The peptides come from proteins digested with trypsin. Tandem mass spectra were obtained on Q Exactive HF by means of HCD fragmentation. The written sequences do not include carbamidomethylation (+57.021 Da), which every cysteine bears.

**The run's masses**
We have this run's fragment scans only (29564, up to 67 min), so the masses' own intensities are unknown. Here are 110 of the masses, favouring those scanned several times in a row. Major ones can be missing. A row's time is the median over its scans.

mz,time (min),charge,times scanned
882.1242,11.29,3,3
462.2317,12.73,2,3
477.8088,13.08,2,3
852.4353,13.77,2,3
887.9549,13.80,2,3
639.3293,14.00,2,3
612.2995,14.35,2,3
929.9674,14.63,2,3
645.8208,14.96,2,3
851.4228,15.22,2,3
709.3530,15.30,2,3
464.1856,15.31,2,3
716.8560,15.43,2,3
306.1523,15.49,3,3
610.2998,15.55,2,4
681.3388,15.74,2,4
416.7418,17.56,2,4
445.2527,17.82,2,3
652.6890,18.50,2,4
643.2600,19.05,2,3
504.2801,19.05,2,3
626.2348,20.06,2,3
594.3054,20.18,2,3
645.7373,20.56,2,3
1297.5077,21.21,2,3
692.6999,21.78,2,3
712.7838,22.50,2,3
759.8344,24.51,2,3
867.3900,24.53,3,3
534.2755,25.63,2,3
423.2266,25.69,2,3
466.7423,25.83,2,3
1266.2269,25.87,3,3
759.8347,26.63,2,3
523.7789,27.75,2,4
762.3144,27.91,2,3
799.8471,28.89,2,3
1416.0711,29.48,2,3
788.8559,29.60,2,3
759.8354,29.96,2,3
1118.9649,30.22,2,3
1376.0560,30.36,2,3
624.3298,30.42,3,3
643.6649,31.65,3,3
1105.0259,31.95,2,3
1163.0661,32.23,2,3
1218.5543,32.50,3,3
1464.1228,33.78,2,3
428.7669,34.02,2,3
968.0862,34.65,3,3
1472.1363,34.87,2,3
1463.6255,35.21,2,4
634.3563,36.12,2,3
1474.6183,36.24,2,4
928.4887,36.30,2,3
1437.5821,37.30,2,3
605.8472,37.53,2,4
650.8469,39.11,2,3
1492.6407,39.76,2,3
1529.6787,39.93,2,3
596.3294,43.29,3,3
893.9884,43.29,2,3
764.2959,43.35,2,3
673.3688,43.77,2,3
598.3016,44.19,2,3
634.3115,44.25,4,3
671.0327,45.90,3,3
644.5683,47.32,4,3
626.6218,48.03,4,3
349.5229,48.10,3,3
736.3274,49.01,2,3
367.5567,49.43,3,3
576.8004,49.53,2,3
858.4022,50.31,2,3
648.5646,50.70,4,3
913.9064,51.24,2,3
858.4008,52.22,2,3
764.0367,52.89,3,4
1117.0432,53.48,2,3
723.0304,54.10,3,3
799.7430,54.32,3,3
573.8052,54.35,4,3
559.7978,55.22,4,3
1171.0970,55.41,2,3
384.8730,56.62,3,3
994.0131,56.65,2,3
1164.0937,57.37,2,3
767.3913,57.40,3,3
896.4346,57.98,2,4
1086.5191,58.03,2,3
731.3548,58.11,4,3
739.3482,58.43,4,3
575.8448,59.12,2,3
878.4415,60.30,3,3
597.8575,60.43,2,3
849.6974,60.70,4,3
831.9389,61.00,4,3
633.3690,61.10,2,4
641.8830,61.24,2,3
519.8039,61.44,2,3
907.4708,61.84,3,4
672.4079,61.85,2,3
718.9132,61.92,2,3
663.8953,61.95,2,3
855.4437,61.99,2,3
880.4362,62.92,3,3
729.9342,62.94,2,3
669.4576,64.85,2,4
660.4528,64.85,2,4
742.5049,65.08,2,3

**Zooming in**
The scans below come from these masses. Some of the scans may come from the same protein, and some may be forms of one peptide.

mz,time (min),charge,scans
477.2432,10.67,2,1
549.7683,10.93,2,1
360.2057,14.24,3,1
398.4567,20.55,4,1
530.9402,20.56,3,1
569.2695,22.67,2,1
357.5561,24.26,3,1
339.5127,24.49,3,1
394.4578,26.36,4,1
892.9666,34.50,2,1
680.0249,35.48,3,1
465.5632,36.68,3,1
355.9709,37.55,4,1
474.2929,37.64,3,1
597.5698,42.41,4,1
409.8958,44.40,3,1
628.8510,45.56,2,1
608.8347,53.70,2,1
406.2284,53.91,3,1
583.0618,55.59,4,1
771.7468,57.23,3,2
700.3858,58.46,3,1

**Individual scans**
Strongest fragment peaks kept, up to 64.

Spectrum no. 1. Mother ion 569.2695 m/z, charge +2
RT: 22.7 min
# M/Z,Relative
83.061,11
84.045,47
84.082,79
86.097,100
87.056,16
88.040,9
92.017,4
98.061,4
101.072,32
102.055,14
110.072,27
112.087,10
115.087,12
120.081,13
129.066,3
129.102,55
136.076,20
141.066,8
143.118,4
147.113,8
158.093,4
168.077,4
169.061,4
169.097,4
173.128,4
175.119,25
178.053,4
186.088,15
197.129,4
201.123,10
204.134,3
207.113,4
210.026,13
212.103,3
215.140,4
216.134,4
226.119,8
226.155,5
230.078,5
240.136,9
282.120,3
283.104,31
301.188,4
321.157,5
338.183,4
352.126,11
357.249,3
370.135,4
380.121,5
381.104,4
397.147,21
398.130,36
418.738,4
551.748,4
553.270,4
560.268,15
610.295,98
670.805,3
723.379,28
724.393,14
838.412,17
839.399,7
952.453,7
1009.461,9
Peak assignments: y1 +R = 175.119 | y2 +Y = 338.183 | y4 +SQ = 553.270 | y5 +G = 610.295 | y6 +I = 723.379 | y7 +D = 838.412 | y8 +N = 952.453 | b2 +QG = 186.088 | y2-NH3 = 321.157 | b2-H2O = 168.077 | b2-NH3 = 169.061 | b3-H2O = 282.120 | b3-NH3 = 283.104 | b4-H2O = 397.147 | b4-NH3 = 398.130 | a1 = 101.072 | a2 = 158.093 | prec-H2O 2+ = 560.268 | int. ND = 230.078 | imm(Q-NH3) = 84.045 | imm(L/I) = 86.097 | imm(N) = 87.056 | imm(D) = 88.040 | imm(R-NH3) = 112.087 | imm(Y) = 136.076
First choice: QGNDIGSQYR
Estimated confidence: 0.99

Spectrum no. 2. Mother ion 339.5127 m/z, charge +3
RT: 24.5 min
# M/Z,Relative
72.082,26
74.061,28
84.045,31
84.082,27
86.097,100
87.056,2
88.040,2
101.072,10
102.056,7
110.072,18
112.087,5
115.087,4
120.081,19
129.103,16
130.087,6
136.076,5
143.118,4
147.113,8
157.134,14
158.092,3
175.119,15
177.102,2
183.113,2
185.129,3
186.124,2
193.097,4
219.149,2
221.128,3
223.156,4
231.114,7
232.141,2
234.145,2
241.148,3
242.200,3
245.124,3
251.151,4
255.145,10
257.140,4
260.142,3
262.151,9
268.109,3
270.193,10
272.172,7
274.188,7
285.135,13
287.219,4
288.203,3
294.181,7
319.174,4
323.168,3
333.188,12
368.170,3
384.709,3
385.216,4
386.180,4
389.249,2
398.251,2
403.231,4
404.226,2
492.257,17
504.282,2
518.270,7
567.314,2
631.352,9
Peak assignments: y1 +R = 175.119 | y2 +S = 262.151 | y3 +A = 333.188 | y4 +A = 404.226 | y6 +GG = 518.270 | y7 +I = 631.352 | y8 2+ +H = 384.709 | b3 +TFH = 386.180 | y1-NH3 = 158.092 | y2-NH3 = 245.124 | b2-H2O = 231.114 | b3-H2O = 368.170 | a1 = 74.061 | a2 = 221.128 | int. HI-CO = 223.156 | int. HI = 251.151 | int. FH-CO = 257.140 | int. FH = 285.135 | imm(L/I) = 86.097 | imm(H) = 110.072 | imm(R-NH3) = 112.087 | imm(F) = 120.081
First choice: TFHIGGAASR
Estimated confidence: 0.99

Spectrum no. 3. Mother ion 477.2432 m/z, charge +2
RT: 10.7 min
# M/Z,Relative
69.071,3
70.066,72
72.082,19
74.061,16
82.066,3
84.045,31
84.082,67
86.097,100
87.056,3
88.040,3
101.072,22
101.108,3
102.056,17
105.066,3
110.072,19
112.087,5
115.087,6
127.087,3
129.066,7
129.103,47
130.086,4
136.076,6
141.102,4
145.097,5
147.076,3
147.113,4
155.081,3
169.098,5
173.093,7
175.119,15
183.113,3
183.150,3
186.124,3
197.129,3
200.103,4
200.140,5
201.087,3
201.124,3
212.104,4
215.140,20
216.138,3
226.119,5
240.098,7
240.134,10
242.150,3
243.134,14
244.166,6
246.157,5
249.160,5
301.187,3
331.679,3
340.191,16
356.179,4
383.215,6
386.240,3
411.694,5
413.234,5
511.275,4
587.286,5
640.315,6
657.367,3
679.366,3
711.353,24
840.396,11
Peak assignments: y1 +R = 175.119 | y2 +A = 246.157 | y3 +H = 383.215 | y4 +Q = 511.275 | y5 +E = 640.315 | y6 +A = 711.353 | y6 2+ = 356.179 | y7 +E = 840.396 | b2 +IE = 243.134 | y7-H2O 2+ = 411.694 | a2 = 215.140 | imm(E-H2O) = 84.045 | imm(L/I) = 86.097 | imm(Q) = 101.072 | imm(E) = 102.056 | imm(H) = 110.072 | imm(R-NH3) = 112.087
First choice: IEAEQHAR
Estimated confidence: 0.99

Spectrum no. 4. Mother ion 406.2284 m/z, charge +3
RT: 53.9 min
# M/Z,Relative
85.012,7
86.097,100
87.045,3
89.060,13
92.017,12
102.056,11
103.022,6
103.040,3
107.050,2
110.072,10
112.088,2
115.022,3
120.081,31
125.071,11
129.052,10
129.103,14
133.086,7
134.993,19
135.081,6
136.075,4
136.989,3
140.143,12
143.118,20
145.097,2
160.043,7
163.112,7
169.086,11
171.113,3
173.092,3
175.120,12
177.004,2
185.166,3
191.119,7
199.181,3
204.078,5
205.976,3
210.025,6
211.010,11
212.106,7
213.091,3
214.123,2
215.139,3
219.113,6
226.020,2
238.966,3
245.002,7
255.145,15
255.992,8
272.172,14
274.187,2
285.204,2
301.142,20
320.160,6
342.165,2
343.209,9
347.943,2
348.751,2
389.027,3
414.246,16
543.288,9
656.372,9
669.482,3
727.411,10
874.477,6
Peak assignments: y1 +R = 175.120 | y2 +P = 272.172 | y3 +A = 343.209 | y4 +A = 414.246 | y5 +E = 543.288 | y6 +L = 656.372 | y7 +A = 727.411 | b2 +GI = 171.113 | b9 = 874.477 | y2-NH3 = 255.145 | a2 = 143.118 | int. TA-CO = 145.097 | int. TA = 173.092 | int. AF-CO = 191.119 | int. IT = 215.139 | int. AF = 219.113 | int. TAF = 320.160 | imm(L/I) = 86.097 | imm(E) = 102.056 | imm(R-NH3) = 112.088 | imm(F) = 120.081
First choice: GITAFALEAAPR
Estimated confidence: 0.99

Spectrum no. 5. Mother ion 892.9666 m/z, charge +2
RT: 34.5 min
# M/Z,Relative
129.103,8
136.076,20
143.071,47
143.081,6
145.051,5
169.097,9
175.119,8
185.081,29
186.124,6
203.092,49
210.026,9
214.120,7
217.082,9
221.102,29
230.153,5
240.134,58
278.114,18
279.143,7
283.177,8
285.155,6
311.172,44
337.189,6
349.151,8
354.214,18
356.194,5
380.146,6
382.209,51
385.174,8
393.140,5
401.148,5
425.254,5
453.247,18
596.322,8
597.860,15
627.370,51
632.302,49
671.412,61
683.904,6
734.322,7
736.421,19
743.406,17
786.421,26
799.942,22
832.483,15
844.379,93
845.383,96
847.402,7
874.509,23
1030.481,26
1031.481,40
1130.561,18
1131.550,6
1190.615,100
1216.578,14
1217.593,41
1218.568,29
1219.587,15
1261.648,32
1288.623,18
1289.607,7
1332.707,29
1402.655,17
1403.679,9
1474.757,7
Peak assignments: y11 = 1190.615 | y12 +A = 1261.648 | y13 +A = 1332.707 | y15 +AA = 1474.757 | y16 2+ +P = 786.421 | b2 +AA = 143.081 | b3 +A = 214.120 | b4 +P = 311.172 | b5 +A = 382.209 | b6 +A = 453.247 | y1-H2O = 129.103 | a3 = 186.124 | a4 = 283.177 | a5 = 354.214 | a6 = 425.254 | int. AAP = 240.134 | int. AAAA = 285.155
First choice: AAAPAAAAPVFAAGDRTEK
Estimated confidence: 0.90

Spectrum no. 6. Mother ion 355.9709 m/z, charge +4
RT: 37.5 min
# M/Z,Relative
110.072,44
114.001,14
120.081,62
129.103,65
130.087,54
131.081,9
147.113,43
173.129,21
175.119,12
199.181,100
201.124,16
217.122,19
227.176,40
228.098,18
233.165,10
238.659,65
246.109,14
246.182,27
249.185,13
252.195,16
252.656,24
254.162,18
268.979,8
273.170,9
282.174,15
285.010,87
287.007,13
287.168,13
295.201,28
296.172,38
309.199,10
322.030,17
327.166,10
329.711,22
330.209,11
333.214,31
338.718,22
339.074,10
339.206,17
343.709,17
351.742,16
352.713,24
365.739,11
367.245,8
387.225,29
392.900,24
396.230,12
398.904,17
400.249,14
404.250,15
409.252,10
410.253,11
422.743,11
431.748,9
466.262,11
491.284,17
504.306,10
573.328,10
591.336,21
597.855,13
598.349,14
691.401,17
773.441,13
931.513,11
Peak assignments: y1 +K = 147.113 | y2 +V = 246.182 | y3 +S = 333.214 | y4 +A = 404.250 | y5 +S = 491.284 | y7 +SL = 691.401 | y11 2+ = 597.855 | y11 3+ = 398.904 | b2 +LL = 227.176 | b6 2+ = 365.739 | b7 2+ +S = 409.252 | b7 3+ = 273.170 | y1-H2O = 129.103 | y1-NH3 = 130.087 | y4-NH3 = 387.225 | b7-H2O 2+ = 400.249 | a2 = 199.181 | int. SAS-H2O = 228.098 | int. SAS = 246.109 | int. LPR = 367.245 | int. PRIH = 504.306 | int. PRIHS = 591.336 | imm(H) = 110.072
First choice: LLPRIHSLSASVK
Estimated confidence: 0.99

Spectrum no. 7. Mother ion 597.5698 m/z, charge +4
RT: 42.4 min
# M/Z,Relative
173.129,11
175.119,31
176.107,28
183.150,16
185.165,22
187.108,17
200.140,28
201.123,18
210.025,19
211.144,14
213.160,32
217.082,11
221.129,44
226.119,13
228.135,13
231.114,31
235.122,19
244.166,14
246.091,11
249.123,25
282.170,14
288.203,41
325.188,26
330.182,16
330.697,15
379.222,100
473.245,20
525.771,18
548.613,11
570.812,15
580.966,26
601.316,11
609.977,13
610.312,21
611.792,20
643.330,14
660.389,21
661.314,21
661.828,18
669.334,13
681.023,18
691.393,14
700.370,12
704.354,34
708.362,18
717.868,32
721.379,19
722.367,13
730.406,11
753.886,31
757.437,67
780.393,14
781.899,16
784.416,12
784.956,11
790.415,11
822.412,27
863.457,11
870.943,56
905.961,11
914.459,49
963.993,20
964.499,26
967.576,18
Peak assignments: y1 +R = 175.119 | y2 +I = 288.203 | y5 +QYE = 708.362 | y8 2+ +ARD = 525.771 | y11 2+ +NKD = 704.354 | y12 2+ +V = 753.886 | y13 2+ +H = 822.412 | y13 3+ = 548.613 | y14 2+ +P = 870.943 | y14 3+ = 580.966 | y15 2+ +S = 914.459 | y15 3+ = 609.977 | y16 2+ +V = 963.993 | b2 +FT = 249.123 | b2-H2O = 231.114 | b3-H2O = 330.182 | a2 = 221.129 | y15 3+ 13C = 610.312 | y16 2+ 13C = 964.499
First choice: FTVLVSPHVNKDARDQYEIR
Estimated confidence: 0.99

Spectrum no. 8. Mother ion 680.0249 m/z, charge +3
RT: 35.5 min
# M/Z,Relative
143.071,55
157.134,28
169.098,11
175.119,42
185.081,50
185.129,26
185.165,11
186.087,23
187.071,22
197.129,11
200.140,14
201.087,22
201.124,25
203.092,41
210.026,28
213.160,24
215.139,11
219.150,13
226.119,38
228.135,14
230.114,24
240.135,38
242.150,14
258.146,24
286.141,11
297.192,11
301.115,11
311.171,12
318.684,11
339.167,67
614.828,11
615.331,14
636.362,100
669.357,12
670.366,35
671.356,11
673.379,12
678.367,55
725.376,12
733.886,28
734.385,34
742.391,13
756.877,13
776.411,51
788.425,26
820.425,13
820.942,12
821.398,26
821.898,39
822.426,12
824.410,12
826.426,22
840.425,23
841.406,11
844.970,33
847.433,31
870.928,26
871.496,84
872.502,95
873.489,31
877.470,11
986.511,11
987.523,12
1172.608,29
Peak assignments: y1 +R = 175.119 | y5 = 636.362 | y5 2+ = 318.684 | y7 +GM(ox) = 840.425 | y14 2+ = 820.425 | b2 +EG = 187.071 | b3 +V = 286.141 | a3 = 258.146
First choice: EGVIVRPVANYGM(ox)PNHLR
Estimated confidence: 0.90

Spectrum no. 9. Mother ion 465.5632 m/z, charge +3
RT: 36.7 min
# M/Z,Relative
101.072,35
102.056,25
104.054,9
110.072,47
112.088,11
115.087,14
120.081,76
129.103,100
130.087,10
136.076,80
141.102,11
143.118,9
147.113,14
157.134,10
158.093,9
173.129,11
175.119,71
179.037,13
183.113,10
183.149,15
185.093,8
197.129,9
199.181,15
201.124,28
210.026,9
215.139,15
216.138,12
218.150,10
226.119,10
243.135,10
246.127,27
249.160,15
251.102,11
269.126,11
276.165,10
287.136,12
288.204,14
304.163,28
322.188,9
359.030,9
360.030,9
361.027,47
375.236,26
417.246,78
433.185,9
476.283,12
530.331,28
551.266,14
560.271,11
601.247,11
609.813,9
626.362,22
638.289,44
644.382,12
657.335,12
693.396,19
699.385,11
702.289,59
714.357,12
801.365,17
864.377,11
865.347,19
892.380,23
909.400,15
Peak assignments: y1 +R = 175.119 | y2 +E = 304.163 | y3 +I = 417.246 | y4 +L = 530.331 | y5 +Y = 693.396 | b3 +M(ox)RE = 433.185 | b6 +PGD = 702.289 | b7 +Y = 865.347 | y1-NH3 = 158.093 | y2-NH3 = 287.136 | b6-CH4SO = 638.289 | imm(E) = 102.056 | imm(M) = 104.054 | imm(R-NH3) = 112.088 | imm(Y) = 136.076
First choice: M(ox)REPGDYLIER
Estimated confidence: 0.99

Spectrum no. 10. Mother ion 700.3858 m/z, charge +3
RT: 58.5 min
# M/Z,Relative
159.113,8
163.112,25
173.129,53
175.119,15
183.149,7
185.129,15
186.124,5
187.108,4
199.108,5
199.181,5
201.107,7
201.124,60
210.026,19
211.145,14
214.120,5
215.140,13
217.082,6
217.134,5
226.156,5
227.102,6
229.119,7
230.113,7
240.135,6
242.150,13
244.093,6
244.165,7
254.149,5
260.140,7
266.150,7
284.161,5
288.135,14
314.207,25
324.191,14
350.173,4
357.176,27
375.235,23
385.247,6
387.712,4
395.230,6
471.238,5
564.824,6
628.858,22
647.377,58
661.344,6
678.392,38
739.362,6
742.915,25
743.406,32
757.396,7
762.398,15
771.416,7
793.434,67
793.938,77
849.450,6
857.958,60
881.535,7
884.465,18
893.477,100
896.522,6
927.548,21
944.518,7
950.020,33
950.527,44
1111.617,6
Peak assignments: y1 +R = 175.119 | y3 +SL = 375.235 | y7 2+ = 387.712 | y11 2+ = 564.824 | y12 2+ +Q = 628.858 | y13 2+ +V = 678.392 | y14 2+ +E = 742.915 | y15 2+ +T = 793.434 | y16 2+ +E = 857.958 | y17 2+ +A = 893.477 | y18 2+ +L = 950.020 | b2 +SL = 201.124 | b3 +L = 314.207 | b4 +A = 385.247 | y7-NH3 = 757.396 | y11-NH3 = 1111.617 | y16-NH3 2+ = 849.450 | y17-H2O 2+ = 884.465 | a2 = 173.129 | int. LA = 185.129 | int. EV = 229.119 | int. AIG = 242.150 | int. EVQ = 357.176 | y15 2+ 13C = 793.938 | y18 2+ 13C = 950.527
First choice: SLLAETEVQAIGLGARDSLR
Estimated confidence: 0.99

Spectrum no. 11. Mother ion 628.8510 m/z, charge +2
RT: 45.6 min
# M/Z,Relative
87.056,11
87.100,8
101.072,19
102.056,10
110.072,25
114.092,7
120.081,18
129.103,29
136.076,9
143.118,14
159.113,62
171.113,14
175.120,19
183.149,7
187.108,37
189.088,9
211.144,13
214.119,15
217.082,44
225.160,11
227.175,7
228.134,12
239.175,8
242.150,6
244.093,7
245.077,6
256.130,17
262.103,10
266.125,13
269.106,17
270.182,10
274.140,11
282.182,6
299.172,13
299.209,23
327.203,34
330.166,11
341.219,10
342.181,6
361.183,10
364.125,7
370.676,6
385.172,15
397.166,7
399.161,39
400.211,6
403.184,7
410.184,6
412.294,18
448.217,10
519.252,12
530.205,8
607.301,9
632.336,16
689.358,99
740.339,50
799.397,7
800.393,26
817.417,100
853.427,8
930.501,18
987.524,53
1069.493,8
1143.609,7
Peak assignments: y1 +R = 175.120 | y3 +GE = 361.183 | y4 +S = 448.217 | y5 +A = 519.252 | y6 +L = 632.336 | y7 +G = 689.358 | y8 +Q = 817.417 | y9 +I = 930.501 | y10 +G = 987.524 | y12 +GV = 1143.609 | b2 +LG = 171.113 | b3 +V = 270.182 | b4 +G = 327.203 | y8-NH3 = 800.393 | y8-H2O 2+ = 400.211 | a2 = 143.118 | a4 = 299.209 | int. GVG = 214.119 | int. GLA = 242.150 | int. GIQ = 299.172 | imm(Q) = 101.072 | imm(E) = 102.056
First choice: LGVGIQGLASGER
Estimated confidence: 0.99

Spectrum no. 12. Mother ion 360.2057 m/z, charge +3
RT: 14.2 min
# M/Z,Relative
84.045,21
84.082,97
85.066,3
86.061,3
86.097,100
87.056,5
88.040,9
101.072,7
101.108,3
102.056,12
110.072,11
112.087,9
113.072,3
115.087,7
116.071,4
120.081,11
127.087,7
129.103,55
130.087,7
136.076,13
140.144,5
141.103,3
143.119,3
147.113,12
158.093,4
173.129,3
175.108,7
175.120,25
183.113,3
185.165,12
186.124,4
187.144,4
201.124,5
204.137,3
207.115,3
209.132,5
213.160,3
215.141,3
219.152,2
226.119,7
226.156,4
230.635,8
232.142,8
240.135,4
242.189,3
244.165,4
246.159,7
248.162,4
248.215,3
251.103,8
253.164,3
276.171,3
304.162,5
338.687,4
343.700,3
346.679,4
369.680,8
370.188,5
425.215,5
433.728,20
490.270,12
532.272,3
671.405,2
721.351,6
Peak assignments: y1 +R = 175.120 | y2 +E = 304.162 | y3 2+ +R = 230.635 | y5 2+ +YD = 369.680 | y6 2+ +K = 433.728 | y7 2+ +L = 490.270 | b2 +VL = 213.160 | y1-NH3 = 158.093 | y6-NH3 2+ = 425.215 | a2 = 185.165 | imm(E-H2O) = 84.045 | imm(K-NH3) = 84.082 | imm(L/I) = 86.097 | imm(D) = 88.040 | imm(K) = 101.108 | imm(E) = 102.056 | imm(R-NH3) = 112.087 | imm(Y) = 136.076
First choice: VLKYDRER
Estimated confidence: 0.99

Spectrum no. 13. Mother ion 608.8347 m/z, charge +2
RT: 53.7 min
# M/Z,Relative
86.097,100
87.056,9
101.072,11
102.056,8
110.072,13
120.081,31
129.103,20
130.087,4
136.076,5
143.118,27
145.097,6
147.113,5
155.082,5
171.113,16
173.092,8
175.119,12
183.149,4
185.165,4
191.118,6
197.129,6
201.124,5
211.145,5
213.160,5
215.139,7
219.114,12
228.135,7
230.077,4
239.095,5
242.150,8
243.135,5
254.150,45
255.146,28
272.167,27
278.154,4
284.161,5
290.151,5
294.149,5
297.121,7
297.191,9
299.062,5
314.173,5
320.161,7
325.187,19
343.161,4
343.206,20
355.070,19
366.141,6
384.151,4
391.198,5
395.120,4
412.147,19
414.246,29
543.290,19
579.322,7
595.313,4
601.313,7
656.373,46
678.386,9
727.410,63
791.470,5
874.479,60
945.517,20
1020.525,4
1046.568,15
Same neutral mass as scan 4, in a different charge state and at about the same time. The peaks in common include that scan's b9, y1, y2, y3, y4, y5, y6 and y7.
Peak assignments: y1 +R = 175.119 | y2 +P = 272.167 | y3 +A = 343.206 | y4 +A = 414.246 | y5 +E = 543.290 | y6 +L = 656.373 | y7 +A = 727.410 | y10 +TAF = 1046.568 | b2 +GI = 171.113 | b9 = 874.479 | b10 +A = 945.517 | y2-NH3 = 255.146 | b3-H2O = 254.150 | b4-H2O = 325.187 | a2 = 143.118 | int. TA-CO = 145.097 | int. TA-H2O = 155.082 | int. TA = 173.092 | int. AF-CO = 191.118 | int. IT-H2O = 197.129 | int. IT = 215.139 | int. AF = 219.114 | int. LE = 243.135 | int. AFA = 290.151 | int. ALE = 314.173 | int. TAF = 320.161 | int. TAFA = 391.198 | imm(L/I) = 86.097 | imm(E) = 102.056 | imm(F) = 120.081
First choice: GITAFALEAAPR
Estimated confidence: 0.99

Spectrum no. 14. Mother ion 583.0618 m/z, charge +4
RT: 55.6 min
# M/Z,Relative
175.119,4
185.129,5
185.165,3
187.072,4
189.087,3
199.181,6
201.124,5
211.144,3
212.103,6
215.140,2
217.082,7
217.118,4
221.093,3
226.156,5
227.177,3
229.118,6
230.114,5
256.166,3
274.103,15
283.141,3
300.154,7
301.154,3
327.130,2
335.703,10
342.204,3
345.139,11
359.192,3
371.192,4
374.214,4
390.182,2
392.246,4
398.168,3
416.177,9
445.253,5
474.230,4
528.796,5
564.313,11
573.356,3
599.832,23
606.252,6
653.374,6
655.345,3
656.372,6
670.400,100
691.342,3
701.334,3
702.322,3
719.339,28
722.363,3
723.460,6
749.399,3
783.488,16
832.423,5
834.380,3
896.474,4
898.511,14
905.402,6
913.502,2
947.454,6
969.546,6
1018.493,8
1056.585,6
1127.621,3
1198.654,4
Peak assignments: y1 +R = 175.119 | y4 +AAG = 374.214 | y5 +A = 445.253 | y6 +K = 573.356 | y7 +P = 670.400 | y7 2+ = 335.703 | y8 +I = 783.488 | y8 2+ = 392.246 | y9 +D = 898.511 | y10 +A = 969.546 | y11 +S = 1056.585 | y11 2+ = 528.796 | y12 +A = 1127.621 | y12 2+ = 564.313 | y13 +A = 1198.654 | y13 2+ = 599.832 | y14 2+ +I = 656.372 | y16 2+ +DA = 749.399 | b3 +M(ox)NK = 390.182 | b5 +SE = 606.252 | b6 +L = 719.339 | b7 +I = 832.423 | b8 +D = 947.454 | b8 2+ = 474.230 | b9 +A = 1018.493 | y7-NH3 = 653.374 | b6-CH4SO = 655.345 | b6-H2O = 701.334 | b6-NH3 = 702.322 | a6 = 691.342 | int. AI = 185.129 | int. DA = 187.072 | int. SE-CO = 189.087 | int. LI-CO = 199.181 | int. ID-CO = 201.124 | int. IP = 211.144 | int. AAS-H2O = 212.103 | int. SE = 217.082 | int. PK = 226.156 | int. LI = 227.177 | int. ID = 229.118 | int. AAS = 230.114 | int. AIA = 256.166 | int. SAD = 274.103 | int. IDA = 300.154 | int. AASA = 301.154 | int. LID = 342.204 | int. ASAD = 345.139 | int. DAIA = 371.192
First choice: M(ox)NKSELIDAIAASADIPKAAAGR
Estimated confidence: 0.99

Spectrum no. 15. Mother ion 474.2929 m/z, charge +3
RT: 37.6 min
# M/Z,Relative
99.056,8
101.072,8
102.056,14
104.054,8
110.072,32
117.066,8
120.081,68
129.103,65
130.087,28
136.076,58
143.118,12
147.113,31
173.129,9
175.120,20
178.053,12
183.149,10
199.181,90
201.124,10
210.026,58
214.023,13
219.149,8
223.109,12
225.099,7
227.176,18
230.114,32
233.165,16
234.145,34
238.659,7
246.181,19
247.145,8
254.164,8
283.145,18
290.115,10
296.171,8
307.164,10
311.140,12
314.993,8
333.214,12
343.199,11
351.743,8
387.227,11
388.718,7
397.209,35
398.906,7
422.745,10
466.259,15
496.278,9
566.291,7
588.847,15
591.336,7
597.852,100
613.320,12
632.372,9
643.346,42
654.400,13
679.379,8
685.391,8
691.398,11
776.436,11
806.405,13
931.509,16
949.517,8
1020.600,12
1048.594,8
Same neutral mass as scan 6, at another charge and at about the same time. Recurring here: that scan's b2, y1, y2, y3, y7, y11 2+ and y11 3+.
Peak assignments: y1 +K = 147.113 | y2 +V = 246.181 | y3 +S = 333.214 | y7 = 691.398 | y11 2+ = 597.852 | y11 3+ = 398.906 | y12 2+ +L = 654.400 | b2 +LL = 227.176 | y1-H2O = 129.103 | y1-NH3 = 130.087 | y4-NH3 = 387.227 | y11-H2O 2+ = 588.847 | a2 = 199.181 | int. PRIHS = 591.336 | imm(H) = 110.072
First choice: LLPRIHSLSASVK
Estimated confidence: 0.99

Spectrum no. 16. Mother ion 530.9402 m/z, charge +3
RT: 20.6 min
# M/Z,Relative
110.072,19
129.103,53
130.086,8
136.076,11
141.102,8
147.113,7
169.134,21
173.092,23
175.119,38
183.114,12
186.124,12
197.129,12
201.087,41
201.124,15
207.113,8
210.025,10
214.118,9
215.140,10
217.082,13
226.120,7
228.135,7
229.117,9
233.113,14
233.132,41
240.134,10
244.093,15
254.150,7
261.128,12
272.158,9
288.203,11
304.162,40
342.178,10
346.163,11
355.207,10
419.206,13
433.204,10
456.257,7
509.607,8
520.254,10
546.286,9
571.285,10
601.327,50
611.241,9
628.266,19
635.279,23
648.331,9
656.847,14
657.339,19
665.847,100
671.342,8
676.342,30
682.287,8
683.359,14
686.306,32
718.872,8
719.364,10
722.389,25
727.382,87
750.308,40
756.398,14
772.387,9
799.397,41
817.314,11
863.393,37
Peak assignments: y1 +R = 175.119 | y2 +E = 304.162 | y3 +E = 433.204 | y4 +I = 546.286 | y5 2+ +H = 342.178 | y9 2+ = 601.327 | y10 2+ +E = 665.847 | y11 2+ +L = 722.389 | b2 +M(ox)L = 261.128 | y10-H2O 2+ = 656.847 | y10-NH3 2+ = 657.339 | b2-CH4SO = 197.129 | a2 = 233.132 | prec-CH4SO 3+ = 509.607 | int. EAYR = 520.254 | imm(H) = 110.072 | imm(Y) = 136.076
First choice: M(ox)LEAYRKHIEER
Estimated confidence: 0.99

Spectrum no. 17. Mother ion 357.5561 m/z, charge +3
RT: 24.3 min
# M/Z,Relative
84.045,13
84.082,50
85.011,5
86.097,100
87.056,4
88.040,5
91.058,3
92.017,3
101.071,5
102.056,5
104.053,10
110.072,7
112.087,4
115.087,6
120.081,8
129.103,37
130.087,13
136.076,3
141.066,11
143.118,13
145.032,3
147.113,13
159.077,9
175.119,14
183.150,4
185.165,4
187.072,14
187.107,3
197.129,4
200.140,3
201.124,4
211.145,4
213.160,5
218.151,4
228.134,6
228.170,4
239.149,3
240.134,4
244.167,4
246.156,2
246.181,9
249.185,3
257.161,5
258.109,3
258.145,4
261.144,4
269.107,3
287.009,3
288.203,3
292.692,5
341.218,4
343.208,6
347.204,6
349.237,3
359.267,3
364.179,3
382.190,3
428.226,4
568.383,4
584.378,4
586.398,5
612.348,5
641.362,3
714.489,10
Peak assignments: y1 +K = 147.113 | y2 +V = 246.181 | y3 +L = 359.267 | y5 +QV = 586.398 | y6 +K = 714.489 | b2 +AD = 187.072 | b3 +A = 258.109 | y1-H2O = 129.103 | y1-NH3 = 130.087 | y2-H2O = 228.170 | y6-NH3 2+ = 349.237 | a2 = 159.077 | int. QVL = 341.218 | imm(Q-NH3) = 84.045 | imm(K-NH3) = 84.082 | imm(L/I) = 86.097 | imm(D) = 88.040 | imm(Q) = 101.071
First choice: ADAVKQVLVK
Estimated confidence: 0.99

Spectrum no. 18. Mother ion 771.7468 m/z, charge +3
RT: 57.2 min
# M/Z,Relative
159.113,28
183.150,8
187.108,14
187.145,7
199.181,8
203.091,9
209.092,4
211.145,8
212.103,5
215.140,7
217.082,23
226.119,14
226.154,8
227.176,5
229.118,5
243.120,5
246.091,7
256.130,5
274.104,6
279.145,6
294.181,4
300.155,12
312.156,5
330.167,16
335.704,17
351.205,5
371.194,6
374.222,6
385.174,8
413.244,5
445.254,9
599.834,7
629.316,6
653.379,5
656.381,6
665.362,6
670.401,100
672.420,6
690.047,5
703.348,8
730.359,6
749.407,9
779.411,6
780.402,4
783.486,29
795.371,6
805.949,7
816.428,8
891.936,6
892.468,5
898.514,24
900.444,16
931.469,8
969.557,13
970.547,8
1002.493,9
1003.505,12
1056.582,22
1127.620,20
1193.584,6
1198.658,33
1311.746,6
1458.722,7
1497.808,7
Compared with scan 14, the neutral mass is about 16.00 Da lighter. Shared peaks include that scan's y9, y10, y11, y12, y13, y13 2+, y14 2+ and y16 2+. Shifted by that mass: that scan's b6 to 703.348, b7 to 816.428, b8 to 931.469, b9 to 1002.493.
Peak assignments: y5 = 445.254 | y7 +PK = 670.401 | y7 2+ = 335.704 | y8 +I = 783.486 | y9 +D = 898.514 | y10 +A = 969.557 | y11 +S = 1056.582 | y12 +A = 1127.620 | y13 +A = 1198.658 | y13 2+ = 599.834 | y14 +I = 1311.746 | y14 2+ = 656.381 | y16 +DA = 1497.808 | y16 2+ = 749.407 | y17 2+ +I = 805.949 | b2 +MN = 246.091 | b6 = 703.348 | b7 +I = 816.428 | b8 +D = 931.469 | b9 +A = 1002.493 | y7-NH3 = 653.379 | int. IP-CO = 183.150 | int. LI-CO = 199.181 | int. IP = 211.145 | int. SE = 217.082 | int. PK = 226.154 | int. LI = 227.176 | int. ID = 229.118 | int. SAD = 274.104 | int. IDA = 300.155 | int. SEL-H2O = 312.156 | int. SEL = 330.167 | int. DAIA = 371.194 | int. LIDA = 413.244
First choice: MNKSELIDAIAASADIPKAAAGR
Estimated confidence: 0.99

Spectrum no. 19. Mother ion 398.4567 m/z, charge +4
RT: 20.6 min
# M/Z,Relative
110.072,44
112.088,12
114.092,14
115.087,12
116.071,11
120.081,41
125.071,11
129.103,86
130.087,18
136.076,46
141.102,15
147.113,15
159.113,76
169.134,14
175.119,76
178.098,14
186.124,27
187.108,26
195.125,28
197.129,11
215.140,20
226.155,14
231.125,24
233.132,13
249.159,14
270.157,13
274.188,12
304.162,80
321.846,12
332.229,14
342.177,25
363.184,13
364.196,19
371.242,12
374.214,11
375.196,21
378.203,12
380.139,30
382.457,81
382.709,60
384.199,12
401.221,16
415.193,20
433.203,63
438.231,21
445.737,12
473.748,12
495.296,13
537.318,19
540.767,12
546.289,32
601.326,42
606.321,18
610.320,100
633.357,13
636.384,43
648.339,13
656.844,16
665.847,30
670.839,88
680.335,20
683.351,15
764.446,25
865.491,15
The same neutral mass as scan 16, in a different charge state and at about the same time. Shared peaks include that scan's y1, y2, y3, y4, y5 2+, y9 2+ and y10 2+.
Peak assignments: y1 +R = 175.119 | y2 +E = 304.162 | y3 +E = 433.203 | y4 +I = 546.289 | y5 +H = 683.351 | y5 2+ = 342.177 | y9 2+ = 601.326 | y9 3+ = 401.221 | y10 2+ +E = 665.847 | y3-H2O = 415.193 | y10-H2O 2+ = 656.844 | b2-CH4SO = 197.129 | b7-H2O 2+ = 445.737 | a2 = 233.132 | prec-CH4SO 4+ = 382.457 | imm(H) = 110.072 | imm(R-NH3) = 112.088 | imm(Y) = 136.076 | prec-CH4SO 4+ 13C = 382.709
First choice: M(ox)LEAYRKHIEER
Estimated confidence: 0.99

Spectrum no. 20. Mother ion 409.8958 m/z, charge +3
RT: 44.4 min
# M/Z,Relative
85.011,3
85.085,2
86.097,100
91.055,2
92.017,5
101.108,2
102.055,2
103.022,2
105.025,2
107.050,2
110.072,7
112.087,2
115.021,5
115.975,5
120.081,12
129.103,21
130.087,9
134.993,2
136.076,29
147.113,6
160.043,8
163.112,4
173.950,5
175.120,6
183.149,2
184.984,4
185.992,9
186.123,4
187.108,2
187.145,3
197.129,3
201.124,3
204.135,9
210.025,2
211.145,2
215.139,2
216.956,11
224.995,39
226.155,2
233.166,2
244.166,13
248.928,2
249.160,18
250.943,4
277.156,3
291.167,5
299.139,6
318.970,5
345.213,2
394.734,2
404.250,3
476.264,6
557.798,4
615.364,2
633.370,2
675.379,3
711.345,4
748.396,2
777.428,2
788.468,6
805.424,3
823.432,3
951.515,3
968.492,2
Peak assignments: y1 +K = 147.113 | y2 +G = 204.135 | y3 +S = 291.167 | y4 +L = 404.250 | y6 +RD = 675.379 | y7 +L = 788.468 | y7 2+ = 394.734 | y8 +Y = 951.515 | y8 2+ = 476.264 | y9 2+ +Y = 557.798 | b2 +LY = 277.156 | y1-H2O = 129.103 | y1-NH3 = 130.087 | y2-H2O = 186.123 | y2-NH3 = 187.108 | a2 = 249.160 | int. LS = 201.124 | imm(L/I) = 86.097 | imm(K) = 101.108 | imm(R-NH3) = 112.087 | imm(Y) = 136.076
First choice: LYYLRDLSGK
Estimated confidence: 0.99

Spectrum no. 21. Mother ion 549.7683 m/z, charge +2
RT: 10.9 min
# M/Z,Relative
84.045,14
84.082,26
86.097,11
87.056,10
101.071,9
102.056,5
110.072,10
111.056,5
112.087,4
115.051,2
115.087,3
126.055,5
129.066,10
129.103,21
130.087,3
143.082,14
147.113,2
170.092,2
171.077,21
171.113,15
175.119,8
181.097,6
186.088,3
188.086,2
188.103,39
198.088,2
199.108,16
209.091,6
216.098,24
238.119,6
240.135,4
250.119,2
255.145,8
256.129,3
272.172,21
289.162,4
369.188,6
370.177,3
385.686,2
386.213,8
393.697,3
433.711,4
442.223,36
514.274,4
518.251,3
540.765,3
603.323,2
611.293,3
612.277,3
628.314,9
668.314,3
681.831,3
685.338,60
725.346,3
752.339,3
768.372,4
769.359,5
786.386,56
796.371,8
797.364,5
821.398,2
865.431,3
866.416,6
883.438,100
Peak assignments: y1 +R = 175.119 | y2 +P = 272.172 | y3 +N = 386.213 | y4 +Q = 514.274 | y5 +N = 628.314 | y6 +G = 685.338 | y7 +T = 786.386 | y7 2+ = 393.697 | y8 +P = 883.438 | y8 2+ = 442.223 | b2 +NT = 216.098 | y2-NH3 = 255.145 | y3-NH3 = 369.188 | y5-NH3 = 611.293 | y6-NH3 = 668.314 | y7-H2O = 768.372 | y7-NH3 = 769.359 | y8-H2O = 865.431 | y8-NH3 = 866.416 | y8-NH3 2+ = 433.711 | b2-H2O = 198.088 | a1 = 87.056 | a2 = 188.103 | prec-H2O 2+ = 540.765 | int. TP-CO = 171.113 | int. TP-H2O = 181.097 | int. TP = 199.108 | int. PTG-H2O = 238.119 | int. PTG = 256.129 | int. PTGNQN = 612.277 | imm(Q-NH3) = 84.045 | imm(Q) = 101.071 | imm(R-NH3) = 112.087
First choice: NTPTGNQNPR
Estimated confidence: 0.99

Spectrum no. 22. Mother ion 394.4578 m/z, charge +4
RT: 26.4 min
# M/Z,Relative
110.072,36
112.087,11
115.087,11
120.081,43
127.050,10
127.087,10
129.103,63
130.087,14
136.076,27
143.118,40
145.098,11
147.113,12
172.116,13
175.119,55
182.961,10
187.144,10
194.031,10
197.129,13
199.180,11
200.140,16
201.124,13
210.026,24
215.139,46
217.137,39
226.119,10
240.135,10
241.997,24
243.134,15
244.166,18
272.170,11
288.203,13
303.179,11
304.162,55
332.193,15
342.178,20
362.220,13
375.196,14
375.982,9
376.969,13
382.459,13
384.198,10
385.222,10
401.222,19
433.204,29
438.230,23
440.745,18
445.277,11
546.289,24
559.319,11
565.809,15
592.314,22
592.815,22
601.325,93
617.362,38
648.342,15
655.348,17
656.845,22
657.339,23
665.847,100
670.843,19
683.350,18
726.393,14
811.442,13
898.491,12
Compared with scan 19, the neutral mass is about 16.00 Da lighter. Shared peaks include that scan's y2, y3, y4, y5, y5 2+, y9 2+, y9 3+ and y10 2+.
Peak assignments: y1 +R = 175.119 | y2 +E = 304.162 | y3 +E = 433.204 | y4 +I = 546.289 | y5 +H = 683.350 | y5 2+ = 342.178 | y6 +K = 811.442 | y8 2+ +YR = 565.809 | y9 2+ +A = 601.325 | y9 3+ = 401.222 | y10 2+ +E = 665.847 | y9-NH3 2+ = 592.815 | y10-H2O 2+ = 656.845 | y10-NH3 2+ = 657.339 | b7-NH3 2+ = 438.230 | a2 = 217.137 | int. LE-CO = 215.139 | int. LE = 243.134 | imm(H) = 110.072 | imm(R-NH3) = 112.087 | imm(Y) = 136.076
First choice: MLEAYRKHIEER
Estimated confidence: 0.99

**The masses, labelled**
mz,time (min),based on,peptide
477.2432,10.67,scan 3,IEAEQHAR
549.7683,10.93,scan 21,NTPTGNQNPR
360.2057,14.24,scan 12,VLKYDRER
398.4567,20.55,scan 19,M(ox)LEAYRKHIEER
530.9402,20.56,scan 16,M(ox)LEAYRKHIEER
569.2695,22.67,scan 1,QGNDIGSQYR
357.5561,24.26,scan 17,ADAVKQVLVK
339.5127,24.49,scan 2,TFHIGGAASR
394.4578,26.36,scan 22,MLEAYRKHIEER
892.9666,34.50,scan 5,AAAPAAAAPVFAAGDRTEK
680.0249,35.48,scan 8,EGVIVRPVANYGM(ox)PNHLR
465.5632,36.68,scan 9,M(ox)REPGDYLIER
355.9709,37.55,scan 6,LLPRIHSLSASVK
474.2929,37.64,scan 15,LLPRIHSLSASVK
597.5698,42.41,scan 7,FTVLVSPHVNKDARDQYEIR
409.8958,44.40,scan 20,LYYLRDLSGK
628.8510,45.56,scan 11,LGVGIQGLASGER
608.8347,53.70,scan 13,GITAFALEAAPR
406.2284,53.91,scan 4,GITAFALEAAPR
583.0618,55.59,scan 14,M(ox)NKSELIDAIAASADIPKAAAGR
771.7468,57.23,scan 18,MNKSELIDAIAASADIPKAAAGR
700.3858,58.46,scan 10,SLLAETEVQAIGLGARDSLR